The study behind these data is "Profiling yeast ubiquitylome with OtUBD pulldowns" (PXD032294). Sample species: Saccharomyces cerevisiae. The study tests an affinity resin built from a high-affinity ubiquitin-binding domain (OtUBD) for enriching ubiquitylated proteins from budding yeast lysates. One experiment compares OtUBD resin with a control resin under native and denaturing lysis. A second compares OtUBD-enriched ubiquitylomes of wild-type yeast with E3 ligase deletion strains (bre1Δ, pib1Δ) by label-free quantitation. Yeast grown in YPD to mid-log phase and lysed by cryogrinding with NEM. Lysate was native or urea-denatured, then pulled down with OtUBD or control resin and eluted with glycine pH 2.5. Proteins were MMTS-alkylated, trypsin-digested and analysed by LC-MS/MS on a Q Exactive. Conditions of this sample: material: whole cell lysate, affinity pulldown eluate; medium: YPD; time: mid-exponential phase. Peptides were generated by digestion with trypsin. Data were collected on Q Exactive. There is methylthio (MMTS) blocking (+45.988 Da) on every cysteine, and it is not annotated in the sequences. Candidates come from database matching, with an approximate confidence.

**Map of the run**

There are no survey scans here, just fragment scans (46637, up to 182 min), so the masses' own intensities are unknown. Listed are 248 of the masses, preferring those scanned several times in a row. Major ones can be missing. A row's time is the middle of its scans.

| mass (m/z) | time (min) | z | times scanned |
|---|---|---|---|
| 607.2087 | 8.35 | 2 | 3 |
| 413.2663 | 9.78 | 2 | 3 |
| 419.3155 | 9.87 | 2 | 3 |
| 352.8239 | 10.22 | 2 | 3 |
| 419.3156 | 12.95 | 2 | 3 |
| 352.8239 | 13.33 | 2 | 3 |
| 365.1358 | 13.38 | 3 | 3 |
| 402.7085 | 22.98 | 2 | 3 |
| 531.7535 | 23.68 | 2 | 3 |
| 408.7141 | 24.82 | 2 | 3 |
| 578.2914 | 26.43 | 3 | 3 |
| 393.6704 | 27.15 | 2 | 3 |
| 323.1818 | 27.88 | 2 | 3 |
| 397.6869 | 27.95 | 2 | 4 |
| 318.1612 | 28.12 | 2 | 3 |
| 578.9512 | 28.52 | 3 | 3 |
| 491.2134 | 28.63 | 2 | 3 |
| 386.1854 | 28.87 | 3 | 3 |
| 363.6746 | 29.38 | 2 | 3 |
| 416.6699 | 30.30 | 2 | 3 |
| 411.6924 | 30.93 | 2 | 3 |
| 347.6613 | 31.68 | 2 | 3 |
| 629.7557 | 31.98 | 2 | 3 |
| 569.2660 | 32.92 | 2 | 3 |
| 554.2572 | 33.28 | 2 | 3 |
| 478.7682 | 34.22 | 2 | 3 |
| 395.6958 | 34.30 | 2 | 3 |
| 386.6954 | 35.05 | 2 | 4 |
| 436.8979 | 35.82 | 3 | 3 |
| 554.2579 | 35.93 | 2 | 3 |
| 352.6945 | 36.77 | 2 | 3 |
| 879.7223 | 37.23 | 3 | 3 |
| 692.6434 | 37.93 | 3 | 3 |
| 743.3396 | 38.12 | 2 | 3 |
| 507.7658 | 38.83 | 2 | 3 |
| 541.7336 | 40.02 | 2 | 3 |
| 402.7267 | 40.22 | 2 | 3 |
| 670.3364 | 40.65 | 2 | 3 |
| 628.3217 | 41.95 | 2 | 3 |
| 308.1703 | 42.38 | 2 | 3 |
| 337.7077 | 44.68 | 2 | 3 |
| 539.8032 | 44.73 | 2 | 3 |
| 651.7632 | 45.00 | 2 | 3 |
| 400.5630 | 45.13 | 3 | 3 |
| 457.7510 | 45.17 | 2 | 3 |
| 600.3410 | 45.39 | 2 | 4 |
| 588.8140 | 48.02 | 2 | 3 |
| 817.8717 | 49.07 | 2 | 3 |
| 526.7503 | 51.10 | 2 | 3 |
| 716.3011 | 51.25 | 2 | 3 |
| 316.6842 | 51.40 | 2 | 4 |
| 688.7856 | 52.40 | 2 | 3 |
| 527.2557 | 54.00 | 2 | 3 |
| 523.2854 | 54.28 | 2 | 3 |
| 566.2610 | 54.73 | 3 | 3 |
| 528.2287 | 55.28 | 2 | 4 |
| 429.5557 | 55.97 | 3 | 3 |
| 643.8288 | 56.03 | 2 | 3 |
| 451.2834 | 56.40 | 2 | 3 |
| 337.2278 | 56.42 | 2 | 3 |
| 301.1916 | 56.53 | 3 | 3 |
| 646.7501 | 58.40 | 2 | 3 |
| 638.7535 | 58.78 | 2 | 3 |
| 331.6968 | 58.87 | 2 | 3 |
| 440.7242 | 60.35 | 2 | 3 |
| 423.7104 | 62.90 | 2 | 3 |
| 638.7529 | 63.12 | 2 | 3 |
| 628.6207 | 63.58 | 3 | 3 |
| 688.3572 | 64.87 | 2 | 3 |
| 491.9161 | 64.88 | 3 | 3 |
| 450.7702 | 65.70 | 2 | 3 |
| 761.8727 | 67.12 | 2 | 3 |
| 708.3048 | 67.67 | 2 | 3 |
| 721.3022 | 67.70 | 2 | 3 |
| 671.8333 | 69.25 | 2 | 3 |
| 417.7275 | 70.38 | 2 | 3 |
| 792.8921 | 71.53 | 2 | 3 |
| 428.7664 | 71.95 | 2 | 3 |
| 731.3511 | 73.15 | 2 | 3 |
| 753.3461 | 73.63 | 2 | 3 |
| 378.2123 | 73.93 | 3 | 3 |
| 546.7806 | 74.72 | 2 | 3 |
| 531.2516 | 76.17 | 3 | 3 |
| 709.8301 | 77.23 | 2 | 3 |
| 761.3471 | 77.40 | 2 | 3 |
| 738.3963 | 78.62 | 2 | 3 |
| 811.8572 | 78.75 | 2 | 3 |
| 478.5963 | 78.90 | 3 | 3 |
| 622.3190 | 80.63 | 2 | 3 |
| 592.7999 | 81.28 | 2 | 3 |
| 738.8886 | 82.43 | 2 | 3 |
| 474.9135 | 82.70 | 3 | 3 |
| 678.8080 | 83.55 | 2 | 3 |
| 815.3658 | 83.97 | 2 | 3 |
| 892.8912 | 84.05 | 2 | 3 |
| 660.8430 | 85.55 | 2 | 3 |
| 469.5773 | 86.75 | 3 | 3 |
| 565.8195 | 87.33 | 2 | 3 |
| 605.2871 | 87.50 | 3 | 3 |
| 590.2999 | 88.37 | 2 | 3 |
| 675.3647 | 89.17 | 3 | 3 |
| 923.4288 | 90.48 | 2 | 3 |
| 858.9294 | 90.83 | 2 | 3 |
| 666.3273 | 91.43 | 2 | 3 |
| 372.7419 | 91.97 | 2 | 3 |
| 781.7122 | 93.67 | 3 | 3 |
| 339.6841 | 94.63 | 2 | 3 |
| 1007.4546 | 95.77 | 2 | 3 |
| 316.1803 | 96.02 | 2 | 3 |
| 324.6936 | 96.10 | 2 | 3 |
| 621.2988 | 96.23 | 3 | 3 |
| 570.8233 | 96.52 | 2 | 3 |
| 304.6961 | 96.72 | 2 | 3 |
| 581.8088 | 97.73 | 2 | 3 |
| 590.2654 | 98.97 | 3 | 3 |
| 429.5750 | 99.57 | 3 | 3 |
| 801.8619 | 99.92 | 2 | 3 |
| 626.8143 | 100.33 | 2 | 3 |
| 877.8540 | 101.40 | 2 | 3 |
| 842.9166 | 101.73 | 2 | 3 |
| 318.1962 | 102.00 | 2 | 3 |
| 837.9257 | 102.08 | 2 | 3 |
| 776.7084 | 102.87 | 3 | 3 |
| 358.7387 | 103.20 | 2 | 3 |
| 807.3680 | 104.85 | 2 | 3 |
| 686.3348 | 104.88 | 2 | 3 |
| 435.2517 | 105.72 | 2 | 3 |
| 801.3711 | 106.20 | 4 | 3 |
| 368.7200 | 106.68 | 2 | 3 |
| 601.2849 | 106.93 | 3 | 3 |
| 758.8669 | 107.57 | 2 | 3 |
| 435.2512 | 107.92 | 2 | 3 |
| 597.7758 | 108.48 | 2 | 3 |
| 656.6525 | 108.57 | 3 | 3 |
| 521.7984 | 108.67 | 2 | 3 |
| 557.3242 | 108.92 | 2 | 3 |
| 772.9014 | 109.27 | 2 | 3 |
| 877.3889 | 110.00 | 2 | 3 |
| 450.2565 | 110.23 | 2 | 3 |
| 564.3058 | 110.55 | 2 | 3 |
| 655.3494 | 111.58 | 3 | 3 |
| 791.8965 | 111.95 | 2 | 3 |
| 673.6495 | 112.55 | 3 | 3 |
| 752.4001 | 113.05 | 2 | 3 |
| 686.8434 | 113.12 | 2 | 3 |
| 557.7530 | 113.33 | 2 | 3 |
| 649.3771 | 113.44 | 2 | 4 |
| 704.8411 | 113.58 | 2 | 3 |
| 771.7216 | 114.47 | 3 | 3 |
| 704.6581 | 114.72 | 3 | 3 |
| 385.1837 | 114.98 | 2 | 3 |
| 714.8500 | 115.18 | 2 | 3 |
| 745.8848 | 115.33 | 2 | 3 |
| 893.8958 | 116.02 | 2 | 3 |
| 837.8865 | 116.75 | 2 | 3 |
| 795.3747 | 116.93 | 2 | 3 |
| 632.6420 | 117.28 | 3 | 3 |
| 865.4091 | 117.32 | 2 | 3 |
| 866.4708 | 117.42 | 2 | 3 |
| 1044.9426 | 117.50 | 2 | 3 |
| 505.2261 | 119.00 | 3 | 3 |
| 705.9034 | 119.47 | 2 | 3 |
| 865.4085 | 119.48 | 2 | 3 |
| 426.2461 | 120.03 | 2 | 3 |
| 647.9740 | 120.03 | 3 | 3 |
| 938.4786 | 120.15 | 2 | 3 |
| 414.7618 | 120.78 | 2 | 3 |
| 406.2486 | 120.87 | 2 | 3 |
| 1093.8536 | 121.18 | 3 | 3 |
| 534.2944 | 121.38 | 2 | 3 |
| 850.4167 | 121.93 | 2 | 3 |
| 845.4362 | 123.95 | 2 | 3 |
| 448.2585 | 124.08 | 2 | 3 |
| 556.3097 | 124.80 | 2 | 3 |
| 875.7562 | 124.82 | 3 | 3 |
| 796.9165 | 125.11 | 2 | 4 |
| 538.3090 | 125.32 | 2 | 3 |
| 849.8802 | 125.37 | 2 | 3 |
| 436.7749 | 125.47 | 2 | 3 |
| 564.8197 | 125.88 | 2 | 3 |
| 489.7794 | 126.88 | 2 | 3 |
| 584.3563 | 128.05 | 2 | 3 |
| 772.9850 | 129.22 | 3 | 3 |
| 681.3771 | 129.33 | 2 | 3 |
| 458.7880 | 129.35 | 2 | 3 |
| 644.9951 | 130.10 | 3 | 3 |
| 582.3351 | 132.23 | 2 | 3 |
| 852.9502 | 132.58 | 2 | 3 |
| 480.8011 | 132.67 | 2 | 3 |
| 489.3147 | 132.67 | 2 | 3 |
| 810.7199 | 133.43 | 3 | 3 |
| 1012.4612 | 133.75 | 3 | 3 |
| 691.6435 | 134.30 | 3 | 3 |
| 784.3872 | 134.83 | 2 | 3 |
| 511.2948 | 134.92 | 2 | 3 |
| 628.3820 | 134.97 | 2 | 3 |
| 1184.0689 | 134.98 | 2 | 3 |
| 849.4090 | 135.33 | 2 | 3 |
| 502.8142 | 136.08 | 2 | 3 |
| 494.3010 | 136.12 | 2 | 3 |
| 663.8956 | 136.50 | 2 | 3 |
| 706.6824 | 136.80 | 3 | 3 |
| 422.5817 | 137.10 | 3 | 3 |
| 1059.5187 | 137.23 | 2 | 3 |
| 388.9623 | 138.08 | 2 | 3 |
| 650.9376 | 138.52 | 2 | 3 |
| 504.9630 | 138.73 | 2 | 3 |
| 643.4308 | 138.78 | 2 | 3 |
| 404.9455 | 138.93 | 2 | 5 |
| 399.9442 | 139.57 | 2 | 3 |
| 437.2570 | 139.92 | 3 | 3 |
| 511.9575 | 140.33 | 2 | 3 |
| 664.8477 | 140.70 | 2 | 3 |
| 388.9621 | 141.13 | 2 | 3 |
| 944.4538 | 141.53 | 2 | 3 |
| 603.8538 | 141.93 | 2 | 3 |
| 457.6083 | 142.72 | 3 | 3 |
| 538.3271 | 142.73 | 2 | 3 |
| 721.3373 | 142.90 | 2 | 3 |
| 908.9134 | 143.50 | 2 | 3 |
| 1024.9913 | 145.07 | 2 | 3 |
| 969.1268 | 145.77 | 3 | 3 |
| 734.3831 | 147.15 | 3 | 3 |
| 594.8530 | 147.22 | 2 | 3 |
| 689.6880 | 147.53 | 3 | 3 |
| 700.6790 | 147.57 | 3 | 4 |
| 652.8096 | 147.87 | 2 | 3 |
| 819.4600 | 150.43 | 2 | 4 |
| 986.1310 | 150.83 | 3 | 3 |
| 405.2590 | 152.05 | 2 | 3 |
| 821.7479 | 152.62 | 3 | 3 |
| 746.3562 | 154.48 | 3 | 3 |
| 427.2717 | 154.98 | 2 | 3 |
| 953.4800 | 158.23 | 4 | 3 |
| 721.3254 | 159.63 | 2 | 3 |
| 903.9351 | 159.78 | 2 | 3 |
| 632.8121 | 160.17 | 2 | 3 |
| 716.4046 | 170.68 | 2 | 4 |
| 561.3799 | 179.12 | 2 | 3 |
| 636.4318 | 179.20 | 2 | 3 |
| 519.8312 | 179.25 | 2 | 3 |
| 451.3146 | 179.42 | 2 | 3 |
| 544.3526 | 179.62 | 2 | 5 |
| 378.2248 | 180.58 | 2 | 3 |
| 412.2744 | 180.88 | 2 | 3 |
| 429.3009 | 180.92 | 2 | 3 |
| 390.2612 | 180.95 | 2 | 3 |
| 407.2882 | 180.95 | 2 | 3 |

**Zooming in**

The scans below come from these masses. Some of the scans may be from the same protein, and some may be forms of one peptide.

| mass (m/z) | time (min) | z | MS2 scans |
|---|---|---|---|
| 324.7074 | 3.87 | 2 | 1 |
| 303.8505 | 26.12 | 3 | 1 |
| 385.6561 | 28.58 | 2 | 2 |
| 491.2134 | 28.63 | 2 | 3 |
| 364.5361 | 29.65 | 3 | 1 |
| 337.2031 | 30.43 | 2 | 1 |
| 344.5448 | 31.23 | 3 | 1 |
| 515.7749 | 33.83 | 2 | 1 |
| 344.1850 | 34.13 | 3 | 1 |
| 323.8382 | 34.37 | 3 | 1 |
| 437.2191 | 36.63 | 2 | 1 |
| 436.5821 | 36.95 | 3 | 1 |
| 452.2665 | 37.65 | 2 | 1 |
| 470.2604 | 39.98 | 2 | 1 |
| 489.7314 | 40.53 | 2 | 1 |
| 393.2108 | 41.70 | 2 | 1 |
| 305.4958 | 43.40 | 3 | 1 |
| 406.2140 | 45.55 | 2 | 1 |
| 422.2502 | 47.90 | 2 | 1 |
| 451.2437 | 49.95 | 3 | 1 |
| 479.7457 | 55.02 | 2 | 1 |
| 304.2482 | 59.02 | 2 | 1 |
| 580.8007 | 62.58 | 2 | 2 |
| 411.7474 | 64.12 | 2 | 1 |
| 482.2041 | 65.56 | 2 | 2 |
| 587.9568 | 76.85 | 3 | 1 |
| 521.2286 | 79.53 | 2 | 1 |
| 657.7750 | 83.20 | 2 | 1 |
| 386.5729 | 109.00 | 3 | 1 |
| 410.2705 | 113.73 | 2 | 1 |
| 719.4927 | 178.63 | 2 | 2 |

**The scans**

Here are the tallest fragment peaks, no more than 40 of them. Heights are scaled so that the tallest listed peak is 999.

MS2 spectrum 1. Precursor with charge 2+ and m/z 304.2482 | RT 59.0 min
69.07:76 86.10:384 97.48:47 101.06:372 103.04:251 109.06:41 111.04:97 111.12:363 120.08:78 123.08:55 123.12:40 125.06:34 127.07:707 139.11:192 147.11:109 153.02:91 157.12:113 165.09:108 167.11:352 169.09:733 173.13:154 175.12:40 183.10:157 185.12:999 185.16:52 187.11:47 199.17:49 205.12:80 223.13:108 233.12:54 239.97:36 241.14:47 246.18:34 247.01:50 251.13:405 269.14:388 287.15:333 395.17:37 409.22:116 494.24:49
Match: unassigned

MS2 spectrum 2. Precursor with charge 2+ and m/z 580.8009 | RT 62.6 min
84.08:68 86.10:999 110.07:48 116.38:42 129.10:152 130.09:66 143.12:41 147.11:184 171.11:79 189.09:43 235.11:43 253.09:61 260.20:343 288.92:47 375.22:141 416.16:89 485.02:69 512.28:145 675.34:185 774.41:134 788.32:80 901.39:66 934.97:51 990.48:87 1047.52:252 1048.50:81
Match: EDKIWNDLK - 0.85; another sequence or form - 0.15
Matched peaks: 84.08 is immonium K-NH3, 86.10 is immonium L/I, 129.10 is y1-H2O, 130.09 is y1-NH3, 147.11 is y1, 260.20 is y2, 375.22 is y3, 416.16 is internal WND, 675.34 is y5, 901.39 is b7

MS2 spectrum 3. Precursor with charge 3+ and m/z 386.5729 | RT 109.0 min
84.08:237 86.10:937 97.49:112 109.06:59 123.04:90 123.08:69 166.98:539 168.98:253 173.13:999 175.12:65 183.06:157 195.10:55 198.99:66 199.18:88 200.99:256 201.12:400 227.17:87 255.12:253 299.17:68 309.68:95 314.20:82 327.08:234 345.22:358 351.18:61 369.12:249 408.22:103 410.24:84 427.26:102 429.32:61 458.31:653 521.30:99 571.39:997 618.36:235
Match: KQGLLPLNFK - 0.60; another sequence or form - 0.40
Matched peaks: 84.08 is immonium K-NH3, 86.10 is immonium L/I, 299.17 is internal QGL, 309.68 is y5++, 408.22 is y3, 410.24 is b4-NH3, 427.26 is b4, 521.30 is y4, 618.36 is y5

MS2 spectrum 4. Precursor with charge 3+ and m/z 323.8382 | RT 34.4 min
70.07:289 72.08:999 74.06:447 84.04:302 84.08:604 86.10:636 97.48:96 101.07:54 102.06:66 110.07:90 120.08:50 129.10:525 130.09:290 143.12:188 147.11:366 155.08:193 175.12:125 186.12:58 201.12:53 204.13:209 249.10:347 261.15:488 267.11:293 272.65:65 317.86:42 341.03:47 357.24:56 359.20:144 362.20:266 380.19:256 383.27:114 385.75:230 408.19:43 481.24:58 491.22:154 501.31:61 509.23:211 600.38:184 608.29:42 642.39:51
Match: EHLEVTGGK - 0.99
Matched peaks: 72.08 is immonium V, 74.06 is y1++, 84.04 is immonium E-H2O, 84.08 is immonium K-NH3, 86.10 is immonium L/I, 102.06 is a1, 110.07 is immonium H, 129.10 is y1-H2O, 130.09 is y1-NH3, 147.11 is y1, 186.12 is y2-H2O, 201.12 is internal VT, 204.13 is y2, 249.10 is b2-H2O, 261.15 is y3, 267.11 is b2, 362.20 is y4, 380.19 is b3, 481.24 is a4, 491.22 is b4-H2O, 509.23 is b4, 608.29 is b5

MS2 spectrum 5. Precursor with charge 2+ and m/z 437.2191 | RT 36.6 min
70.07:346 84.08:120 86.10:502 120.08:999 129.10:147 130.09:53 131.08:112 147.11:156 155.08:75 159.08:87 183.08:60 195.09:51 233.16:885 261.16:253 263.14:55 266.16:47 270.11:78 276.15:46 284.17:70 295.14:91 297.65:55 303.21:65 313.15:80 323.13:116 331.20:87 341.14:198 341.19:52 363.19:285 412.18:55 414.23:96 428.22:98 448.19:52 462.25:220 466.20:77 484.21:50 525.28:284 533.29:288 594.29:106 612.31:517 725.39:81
Match: (-17.03)-QASAAVSEK - 0.99
Matched peaks: 84.08 is immonium K-NH3, 129.10 is y1-H2O, 130.09 is y1-NH3, 147.11 is y1, 155.08 is a2, 183.08 is b2, 270.11 is b3, 276.15 is y2, 313.15 is a4, 323.13 is b4-H2O, 341.14 is b4, 363.19 is y3, 412.18 is b5, 462.25 is y4, 533.29 is y5

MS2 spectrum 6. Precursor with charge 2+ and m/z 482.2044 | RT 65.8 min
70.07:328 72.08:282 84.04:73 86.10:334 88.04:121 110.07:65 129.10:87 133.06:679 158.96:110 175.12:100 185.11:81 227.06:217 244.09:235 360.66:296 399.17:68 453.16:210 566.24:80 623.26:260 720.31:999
Match: DQPGLCER - 0.99
Matched peaks: 70.07 is immonium P, 84.04 is immonium E-H2O, 86.10 is immonium L/I, 88.04 is a1, 175.12 is y1, 227.06 is b2-NH3, 244.09 is b2, 360.66 is y6++, 453.16 is y3, 566.24 is y4, 623.26 is y5, 720.31 is y6

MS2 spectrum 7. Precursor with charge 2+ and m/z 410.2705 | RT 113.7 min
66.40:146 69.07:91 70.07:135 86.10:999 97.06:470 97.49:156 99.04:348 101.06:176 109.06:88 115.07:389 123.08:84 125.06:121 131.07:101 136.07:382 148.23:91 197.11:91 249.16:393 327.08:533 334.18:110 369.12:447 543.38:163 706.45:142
Match: LYGLLLK - 0.50; another sequence or form - 0.50
Matched peaks: 86.10 is immonium L/I, 136.07 is immonium Y, 249.16 is a2, 334.18 is b3, 543.38 is y5, 706.45 is y6

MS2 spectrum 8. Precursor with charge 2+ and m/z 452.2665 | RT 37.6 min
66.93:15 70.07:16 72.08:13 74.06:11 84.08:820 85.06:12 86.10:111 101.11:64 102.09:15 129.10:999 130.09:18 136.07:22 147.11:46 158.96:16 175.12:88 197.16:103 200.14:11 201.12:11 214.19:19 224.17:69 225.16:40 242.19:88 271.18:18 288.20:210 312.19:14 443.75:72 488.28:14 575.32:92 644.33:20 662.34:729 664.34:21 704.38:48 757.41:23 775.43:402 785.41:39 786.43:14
Match: KLSSAELR - 0.99
Matched peaks: 84.08 is immonium K-NH3, 86.10 is immonium L/I, 101.11 is a1, 175.12 is y1, 201.12 is internal LS, 214.19 is a2, 224.17 is b2-H2O, 225.16 is b2-NH3, 242.19 is b2, 271.18 is y2-NH3, 288.20 is y2, 312.19 is b3-NH3, 443.75 is precursor-NH3++, 488.28 is y4, 575.32 is y5, 644.33 is y6-H2O, 662.34 is y6, 757.41 is y7-H2O, 775.43 is y7

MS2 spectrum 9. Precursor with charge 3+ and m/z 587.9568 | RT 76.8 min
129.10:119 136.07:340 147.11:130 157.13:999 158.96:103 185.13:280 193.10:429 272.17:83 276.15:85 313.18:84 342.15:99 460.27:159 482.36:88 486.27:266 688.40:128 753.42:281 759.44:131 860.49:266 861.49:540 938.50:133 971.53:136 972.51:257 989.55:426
Match: unknown

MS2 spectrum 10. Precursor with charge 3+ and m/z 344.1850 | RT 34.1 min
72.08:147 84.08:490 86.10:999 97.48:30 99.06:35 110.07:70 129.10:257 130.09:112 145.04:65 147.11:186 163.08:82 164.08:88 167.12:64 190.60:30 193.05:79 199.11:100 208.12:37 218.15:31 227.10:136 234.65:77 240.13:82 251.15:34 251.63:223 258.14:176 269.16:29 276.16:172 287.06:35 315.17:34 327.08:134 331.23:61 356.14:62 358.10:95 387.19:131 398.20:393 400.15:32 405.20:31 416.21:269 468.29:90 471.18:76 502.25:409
Match: KGETLPEEK - 0.99
Matched peaks: 84.08 is immonium K-NH3, 86.10 is immonium L/I, 129.10 is y1-H2O, 130.09 is y1-NH3, 147.11 is y1, 199.11 is internal PE-CO, 227.10 is internal PE, 251.63 is y4++, 258.14 is y2-H2O, 276.16 is y2, 315.17 is b3, 356.14 is internal PEE, 387.19 is y3-H2O, 398.20 is b4-H2O, 405.20 is y3, 416.21 is b4, 502.25 is y4

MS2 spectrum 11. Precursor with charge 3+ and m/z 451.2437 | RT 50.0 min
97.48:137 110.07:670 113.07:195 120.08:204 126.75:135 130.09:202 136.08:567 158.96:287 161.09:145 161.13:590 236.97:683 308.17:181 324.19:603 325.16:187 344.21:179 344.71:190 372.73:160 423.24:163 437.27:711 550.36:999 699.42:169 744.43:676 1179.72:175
Match: unidentified

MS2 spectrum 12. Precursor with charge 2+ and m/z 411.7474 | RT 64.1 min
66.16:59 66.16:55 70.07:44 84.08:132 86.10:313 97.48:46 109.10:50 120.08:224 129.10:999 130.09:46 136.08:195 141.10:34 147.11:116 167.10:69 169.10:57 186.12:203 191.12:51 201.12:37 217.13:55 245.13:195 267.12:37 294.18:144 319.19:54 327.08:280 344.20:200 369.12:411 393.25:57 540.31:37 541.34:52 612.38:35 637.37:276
Match: GKPFVFK - 0.99
Matched peaks: 70.07 is immonium P, 84.08 is immonium K-NH3, 120.08 is immonium F, 129.10 is y1-H2O, 130.09 is y1-NH3, 147.11 is y1, 169.10 is b2-NH3, 186.12 is b2, 294.18 is y2, 319.19 is y5++, 344.20 is internal PFV, 393.25 is y3, 540.31 is y4, 637.37 is y5

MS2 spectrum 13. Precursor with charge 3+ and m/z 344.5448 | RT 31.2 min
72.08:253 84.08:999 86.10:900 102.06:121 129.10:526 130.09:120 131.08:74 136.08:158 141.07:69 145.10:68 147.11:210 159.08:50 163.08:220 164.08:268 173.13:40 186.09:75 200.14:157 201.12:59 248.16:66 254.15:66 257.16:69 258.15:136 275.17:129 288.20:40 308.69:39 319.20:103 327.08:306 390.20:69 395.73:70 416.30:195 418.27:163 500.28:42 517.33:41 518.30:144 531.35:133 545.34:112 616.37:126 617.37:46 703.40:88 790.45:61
Compared with scan 8, this peptide measures about 128.09 Da heavier. Shifted by that mass: scan 8's y2 to 416.30 (y3 here), y4 to 616.37 (y5 here), y6 to 790.45 (y7 here).
Match: KLSSAELRK - 0.99
Matched peaks: 84.08 is immonium K-NH3, 86.10 is immonium L/I, 102.06 is immonium E, 129.10 is y1-H2O, 130.09 is y1-NH3, 147.11 is y1, 200.14 is y3-NH3++, 308.69 is y5++, 395.73 is y7++, 416.30 is y3, 545.34 is y4, 616.37 is y5, 790.45 is y7

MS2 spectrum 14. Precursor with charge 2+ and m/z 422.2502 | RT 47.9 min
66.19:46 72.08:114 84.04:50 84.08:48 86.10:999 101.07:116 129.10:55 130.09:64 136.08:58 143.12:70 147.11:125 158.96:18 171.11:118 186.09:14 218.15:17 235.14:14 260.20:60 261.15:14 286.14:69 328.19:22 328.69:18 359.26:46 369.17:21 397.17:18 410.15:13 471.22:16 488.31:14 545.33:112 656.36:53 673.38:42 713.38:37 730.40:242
Match: LGQGEVIK - 0.99
Matched peaks: 72.08 is immonium V, 84.04 is immonium E-H2O, 84.08 is immonium K-NH3, 86.10 is immonium L/I, 101.07 is immonium Q, 129.10 is y1-H2O, 130.09 is y1-NH3, 143.12 is a2, 147.11 is y1, 171.11 is b2, 186.09 is internal GQ, 260.20 is y2, 286.14 is internal GEV, 328.19 is y6-H2O++, 328.69 is y6-NH3++, 359.26 is y3, 488.31 is y4, 545.33 is y5, 656.36 is y6-NH3, 673.38 is y6, 713.38 is y7-NH3, 730.40 is y7

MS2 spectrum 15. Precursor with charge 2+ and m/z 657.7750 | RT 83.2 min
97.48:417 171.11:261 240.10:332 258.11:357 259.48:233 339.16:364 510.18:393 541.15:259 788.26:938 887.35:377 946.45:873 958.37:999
Match: EQVAVYDCGER - 0.99
Matched peaks: 171.11 is internal VA, 240.10 is b2-H2O, 258.11 is b2, 339.16 is b3-H2O, 510.18 is y4, 788.26 is y6, 887.35 is y7, 958.37 is y8

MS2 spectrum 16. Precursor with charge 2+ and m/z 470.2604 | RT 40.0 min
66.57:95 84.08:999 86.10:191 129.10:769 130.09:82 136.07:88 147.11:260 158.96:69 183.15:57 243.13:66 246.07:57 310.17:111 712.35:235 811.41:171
Match: KVSDSLYK - 0.99
Matched peaks: 84.08 is immonium K-NH3, 86.10 is immonium L/I, 129.10 is y1-H2O, 130.09 is y1-NH3, 136.07 is immonium Y, 147.11 is y1, 310.17 is y2, 712.35 is y6, 811.41 is y7

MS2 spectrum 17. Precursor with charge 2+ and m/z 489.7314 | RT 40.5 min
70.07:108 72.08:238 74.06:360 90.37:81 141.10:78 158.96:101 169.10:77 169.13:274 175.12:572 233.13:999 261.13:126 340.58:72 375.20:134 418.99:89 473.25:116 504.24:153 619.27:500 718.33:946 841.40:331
Match: M(+15.99)IVDEAER - 0.99
Matched peaks: 72.08 is immonium V, 175.12 is y1, 233.13 is a2, 261.13 is b2, 375.20 is y3, 504.24 is y4, 619.27 is y5, 718.33 is y6

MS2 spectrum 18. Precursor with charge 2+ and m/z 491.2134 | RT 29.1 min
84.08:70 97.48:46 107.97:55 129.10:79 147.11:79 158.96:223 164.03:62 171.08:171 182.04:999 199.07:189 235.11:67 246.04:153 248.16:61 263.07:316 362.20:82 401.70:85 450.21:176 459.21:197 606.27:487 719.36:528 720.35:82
Match: DM(+15.99)LDENTK - 0.99
Matched peaks: 84.08 is immonium K-NH3, 129.10 is y1-H2O, 147.11 is y1, 199.07 is b2-CH4SO, 248.16 is y2, 263.07 is b2, 362.20 is y3, 459.21 is precursor-CH4SO++, 606.27 is y5, 719.36 is y6

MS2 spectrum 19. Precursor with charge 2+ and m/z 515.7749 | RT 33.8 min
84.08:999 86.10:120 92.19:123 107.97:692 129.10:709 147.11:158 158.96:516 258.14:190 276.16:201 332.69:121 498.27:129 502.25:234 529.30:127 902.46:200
Same neutral mass as scan 10, in a different charge state and at about the same time. Recurring here: that scan's y1, y2 and y4.
Match: KGETLPEEK - 0.99
Matched peaks: 84.08 is immonium K-NH3, 86.10 is immonium L/I, 129.10 is y1-H2O, 147.11 is y1, 258.14 is y2-H2O, 276.16 is y2, 502.25 is y4, 529.30 is b5, 902.46 is y8

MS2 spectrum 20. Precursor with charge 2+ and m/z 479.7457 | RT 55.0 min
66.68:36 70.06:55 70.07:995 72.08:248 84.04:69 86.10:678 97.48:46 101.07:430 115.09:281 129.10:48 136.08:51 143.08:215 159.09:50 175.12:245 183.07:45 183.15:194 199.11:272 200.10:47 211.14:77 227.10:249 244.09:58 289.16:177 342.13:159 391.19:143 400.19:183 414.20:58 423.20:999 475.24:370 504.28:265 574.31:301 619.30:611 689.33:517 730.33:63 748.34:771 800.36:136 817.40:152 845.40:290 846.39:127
Match: LPEDISER - 0.99
Matched peaks: 70.07 is immonium P, 84.04 is immonium E-H2O, 86.10 is immonium L/I, 175.12 is y1, 183.15 is a2, 199.11 is internal PE-CO, 211.14 is b2, 227.10 is internal PE, 342.13 is internal PED, 391.19 is y3, 414.20 is y7-H2O++, 423.20 is y7++, 504.28 is y4, 619.30 is y5, 730.33 is y6-H2O, 748.34 is y6, 845.40 is y7

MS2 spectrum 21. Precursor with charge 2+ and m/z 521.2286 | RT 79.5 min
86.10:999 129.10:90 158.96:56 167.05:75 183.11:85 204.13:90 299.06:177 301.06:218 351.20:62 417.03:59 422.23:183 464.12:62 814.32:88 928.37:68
Match: LNDCQAFGK - 0.99
Matched peaks: 86.10 is immonium L/I, 129.10 is y1-H2O, 204.13 is y2, 351.20 is y3, 422.23 is y4, 464.12 is internal DCQA, 814.32 is y7, 928.37 is y8

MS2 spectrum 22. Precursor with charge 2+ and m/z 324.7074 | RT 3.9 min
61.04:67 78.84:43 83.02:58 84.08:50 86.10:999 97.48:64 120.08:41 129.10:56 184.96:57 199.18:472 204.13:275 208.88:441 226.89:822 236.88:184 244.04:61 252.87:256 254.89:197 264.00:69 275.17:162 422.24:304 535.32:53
Match: no confident match

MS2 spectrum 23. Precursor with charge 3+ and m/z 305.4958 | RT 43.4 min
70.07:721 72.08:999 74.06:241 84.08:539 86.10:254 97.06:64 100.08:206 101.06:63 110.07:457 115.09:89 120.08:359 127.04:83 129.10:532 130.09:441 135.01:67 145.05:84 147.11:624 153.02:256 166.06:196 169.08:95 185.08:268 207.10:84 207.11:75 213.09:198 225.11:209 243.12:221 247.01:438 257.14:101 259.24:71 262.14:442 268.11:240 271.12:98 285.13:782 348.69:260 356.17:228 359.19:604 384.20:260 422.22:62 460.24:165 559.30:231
Match: AFHVTPDK - 0.99
Matched peaks: 70.07 is immonium P, 72.08 is immonium V, 74.06 is y1++, 84.08 is immonium K-NH3, 110.07 is immonium H, 120.08 is immonium F, 129.10 is y1-H2O, 130.09 is y1-NH3, 147.11 is y1, 213.09 is internal PD, 257.14 is internal FH-CO, 262.14 is y2, 285.13 is internal FH, 348.69 is y6++, 356.17 is b3, 359.19 is y3, 384.20 is internal FHV, 422.22 is y7++, 460.24 is y4, 559.30 is y5

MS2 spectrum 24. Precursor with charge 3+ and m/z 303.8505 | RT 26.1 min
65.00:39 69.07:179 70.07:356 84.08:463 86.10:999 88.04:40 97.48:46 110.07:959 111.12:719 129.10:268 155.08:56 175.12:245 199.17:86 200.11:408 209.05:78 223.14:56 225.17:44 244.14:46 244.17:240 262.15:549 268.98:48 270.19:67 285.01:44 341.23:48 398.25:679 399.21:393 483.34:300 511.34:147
Match: RIAGIHSR - 0.99
Matched peaks: 86.10 is immonium L/I, 110.07 is immonium H, 175.12 is y1, 200.11 is y3++, 244.14 is y2-H2O, 262.15 is y2, 270.19 is b2, 341.23 is b3, 398.25 is b4, 399.21 is y3, 483.34 is a5, 511.34 is b5

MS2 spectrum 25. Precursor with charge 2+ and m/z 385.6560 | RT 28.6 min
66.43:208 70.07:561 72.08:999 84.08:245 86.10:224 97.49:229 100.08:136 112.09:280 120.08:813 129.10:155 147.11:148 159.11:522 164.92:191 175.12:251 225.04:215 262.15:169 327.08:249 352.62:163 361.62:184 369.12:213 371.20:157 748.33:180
Match: no confident match

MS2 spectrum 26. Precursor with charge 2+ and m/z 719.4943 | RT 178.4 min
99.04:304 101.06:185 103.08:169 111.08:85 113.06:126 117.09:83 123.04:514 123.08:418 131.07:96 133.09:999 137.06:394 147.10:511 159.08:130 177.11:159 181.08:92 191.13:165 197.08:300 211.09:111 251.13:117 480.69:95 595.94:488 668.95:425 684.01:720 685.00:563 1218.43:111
Match: no reliable match

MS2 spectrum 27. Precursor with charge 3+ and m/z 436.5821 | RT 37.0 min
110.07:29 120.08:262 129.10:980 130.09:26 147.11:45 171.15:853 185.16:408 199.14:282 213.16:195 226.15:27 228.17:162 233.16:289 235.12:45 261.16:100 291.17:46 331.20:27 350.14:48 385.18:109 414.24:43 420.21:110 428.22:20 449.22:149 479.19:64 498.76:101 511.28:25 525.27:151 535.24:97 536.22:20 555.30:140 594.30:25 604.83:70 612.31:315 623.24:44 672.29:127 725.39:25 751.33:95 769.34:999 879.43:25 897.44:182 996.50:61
Match: VVIVKPHDEGSK - 0.99
Matched peaks: 110.07 is immonium H, 129.10 is y1-H2O, 130.09 is y1-NH3, 147.11 is y1, 171.15 is a2, 185.16 is internal VI-CO, 199.14 is b2, 213.16 is internal VI, 226.15 is internal KP, 228.17 is internal VK, 235.12 is internal PH, 291.17 is y3, 350.14 is internal PHD, 385.18 is y7++, 420.21 is y4, 449.22 is y8++, 479.19 is internal PHDE, 498.76 is y9++, 535.24 is y5, 555.30 is y10++, 604.83 is y11++, 672.29 is y6, 751.33 is y7-H2O, 769.34 is y7, 879.43 is y8-H2O, 897.44 is y8, 996.50 is y9

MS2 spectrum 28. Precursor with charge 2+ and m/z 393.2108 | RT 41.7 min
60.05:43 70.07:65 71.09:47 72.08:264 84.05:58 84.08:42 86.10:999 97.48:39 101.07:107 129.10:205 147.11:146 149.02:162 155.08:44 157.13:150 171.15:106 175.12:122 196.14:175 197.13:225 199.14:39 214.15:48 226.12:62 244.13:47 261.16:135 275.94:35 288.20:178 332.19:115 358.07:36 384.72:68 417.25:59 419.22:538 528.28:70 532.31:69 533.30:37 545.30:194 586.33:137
Match: (-17.03)-QAALSANK - 0.99
Matched peaks: 60.05 is immonium S, 84.05 is a1, 84.08 is immonium K-NH3, 86.10 is immonium L/I, 101.07 is immonium Q, 129.10 is y1-H2O, 147.11 is y1, 155.08 is a2, 226.12 is a3, 244.13 is y2-NH3, 261.16 is y2, 332.19 is y3, 419.22 is y4, 532.31 is y5

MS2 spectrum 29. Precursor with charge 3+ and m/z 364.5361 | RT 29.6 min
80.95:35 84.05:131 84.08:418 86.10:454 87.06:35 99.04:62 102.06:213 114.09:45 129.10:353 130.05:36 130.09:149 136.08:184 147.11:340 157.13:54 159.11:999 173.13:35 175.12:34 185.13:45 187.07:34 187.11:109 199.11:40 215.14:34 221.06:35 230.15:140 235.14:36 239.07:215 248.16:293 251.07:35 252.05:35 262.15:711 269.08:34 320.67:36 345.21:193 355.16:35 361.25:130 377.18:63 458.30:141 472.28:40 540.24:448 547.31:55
Match: KVTESGEITK - 0.90
Matched peaks: 84.05 is immonium E-H2O, 84.08 is immonium K-NH3, 86.10 is immonium L/I, 102.06 is immonium E, 129.10 is y1-H2O, 130.09 is y1-NH3, 147.11 is y1, 230.15 is y2-H2O, 248.16 is y2, 361.25 is y3, 472.28 is y4-H2O, 547.31 is y5

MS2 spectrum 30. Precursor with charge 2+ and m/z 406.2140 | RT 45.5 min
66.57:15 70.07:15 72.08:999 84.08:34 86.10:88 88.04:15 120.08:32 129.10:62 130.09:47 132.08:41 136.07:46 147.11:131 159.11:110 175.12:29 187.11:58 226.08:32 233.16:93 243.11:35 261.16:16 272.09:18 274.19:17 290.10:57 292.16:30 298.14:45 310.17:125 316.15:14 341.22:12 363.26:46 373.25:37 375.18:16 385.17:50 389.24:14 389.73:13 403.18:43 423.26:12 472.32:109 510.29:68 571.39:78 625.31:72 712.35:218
Relative to scan 16, the neutral mass is about 128.09 Da lighter. The peaks in common include that scan's y1, y2 and y6.
Match: VSDSLYK - 0.99
Matched peaks: 72.08 is immonium V, 84.08 is immonium K-NH3, 86.10 is immonium L/I, 88.04 is immonium D, 129.10 is y1-H2O, 130.09 is y1-NH3, 136.07 is immonium Y, 147.11 is y1, 159.11 is a2, 187.11 is b2, 272.09 is internal SDS-H2O, 290.10 is internal SDS, 292.16 is y2-H2O, 298.14 is internal DSL-H2O, 310.17 is y2, 316.15 is internal DSL, 403.18 is internal SDSL, 423.26 is y3, 510.29 is y4, 625.31 is y5, 712.35 is y6

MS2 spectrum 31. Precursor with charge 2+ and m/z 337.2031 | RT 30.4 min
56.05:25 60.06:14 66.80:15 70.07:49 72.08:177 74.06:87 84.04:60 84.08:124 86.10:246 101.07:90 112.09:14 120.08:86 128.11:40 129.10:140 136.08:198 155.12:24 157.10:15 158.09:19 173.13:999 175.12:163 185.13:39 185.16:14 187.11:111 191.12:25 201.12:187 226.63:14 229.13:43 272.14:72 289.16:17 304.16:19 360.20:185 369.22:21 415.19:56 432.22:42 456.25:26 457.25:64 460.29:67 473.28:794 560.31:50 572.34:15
Match: no peptide assigned

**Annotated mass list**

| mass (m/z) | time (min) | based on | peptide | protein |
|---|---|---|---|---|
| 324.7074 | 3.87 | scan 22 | unknown | - |
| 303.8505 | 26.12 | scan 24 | RIAGIHSR | YEF3 |
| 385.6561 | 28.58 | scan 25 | unknown | - |
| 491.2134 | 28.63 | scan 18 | DM(+15.99)LDENTK | SAM1 (or a close relative) |
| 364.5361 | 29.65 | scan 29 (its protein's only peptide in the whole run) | KVTESGEITK | NOP10 (rests on one peptide) |
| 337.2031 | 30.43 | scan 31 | unknown | - |
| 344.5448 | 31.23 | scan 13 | KLSSAELRK | YEF3 (or a close relative) |
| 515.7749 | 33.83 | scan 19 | KGETLPEEK | KRS1 |
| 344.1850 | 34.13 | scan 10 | KGETLPEEK | KRS1 |
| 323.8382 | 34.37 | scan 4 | EHLEVTGGK | GLN4 |
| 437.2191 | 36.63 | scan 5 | (-17.03)-QASAAVSEK | ZEO1 |
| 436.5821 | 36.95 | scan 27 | VVIVKPHDEGSK | RPL27A (or a close relative) |
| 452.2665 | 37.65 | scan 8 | KLSSAELR | YEF3 (or a close relative) |
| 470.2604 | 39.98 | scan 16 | KVSDSLYK | GLN4 |
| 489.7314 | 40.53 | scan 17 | M(+15.99)IVDEAER | CCT5 |
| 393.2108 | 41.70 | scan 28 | (-17.03)-QAALSANK | CYS3 |
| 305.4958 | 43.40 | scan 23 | AFHVTPDK | SHM2 |
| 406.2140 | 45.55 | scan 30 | VSDSLYK | GLN4 |
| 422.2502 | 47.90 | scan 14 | LGQGEVIK | FPR4 |
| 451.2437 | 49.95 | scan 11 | unknown | - |
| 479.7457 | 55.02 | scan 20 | LPEDISER | FUR1 |
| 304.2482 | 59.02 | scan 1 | unknown | - |
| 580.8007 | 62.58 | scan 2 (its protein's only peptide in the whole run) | EDKIWNDLK | VPS33 (rests on one peptide) |
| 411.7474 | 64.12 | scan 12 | GKPFVFK | FPR4 |
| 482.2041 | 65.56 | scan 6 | DQPGLCER | KRS1 |
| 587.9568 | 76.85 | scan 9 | unknown | - |
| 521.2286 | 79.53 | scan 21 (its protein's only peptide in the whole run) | LNDCQAFGK | RIB3 (rests on one peptide) |
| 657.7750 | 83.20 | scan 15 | EQVAVYDCGER | MAK11 |
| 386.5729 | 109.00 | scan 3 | KQGLLPLNFK (uncertain) | ACO1, if the peptide is right |
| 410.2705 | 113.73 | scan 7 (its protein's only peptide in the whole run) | LYGLLLK (only a guess) | GDH2, if the peptide is right (rests on one peptide) |
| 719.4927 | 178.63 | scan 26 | unknown | - |

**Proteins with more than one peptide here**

- Scans 4, 16 and 30: 3 peptides of Glutamine--tRNA ligase (GLN4, P13188). These scans cover residues 29-36 and 243-251 of its 809 residues.
- Scans 6, 10 and 19: 2 peptides of Lysine--tRNA ligase, cytoplasmic (KRS1, P15180). These scans cover residues 115-123 and 481-488 of its 591 residues.
- Scans 8, 13 and 24: 3 peptides of Elongation factor 3A (YEF3, P16521). These scans cover residues 796-803 and 1013-1021 of its 1044 residues. 2 of the peptides could also come from a close relative.
- Scans 12 and 14: 2 peptides of FK506-binding protein 4 (FPR4, Q06205). These scans cover residues 329-343 of its 392 residues.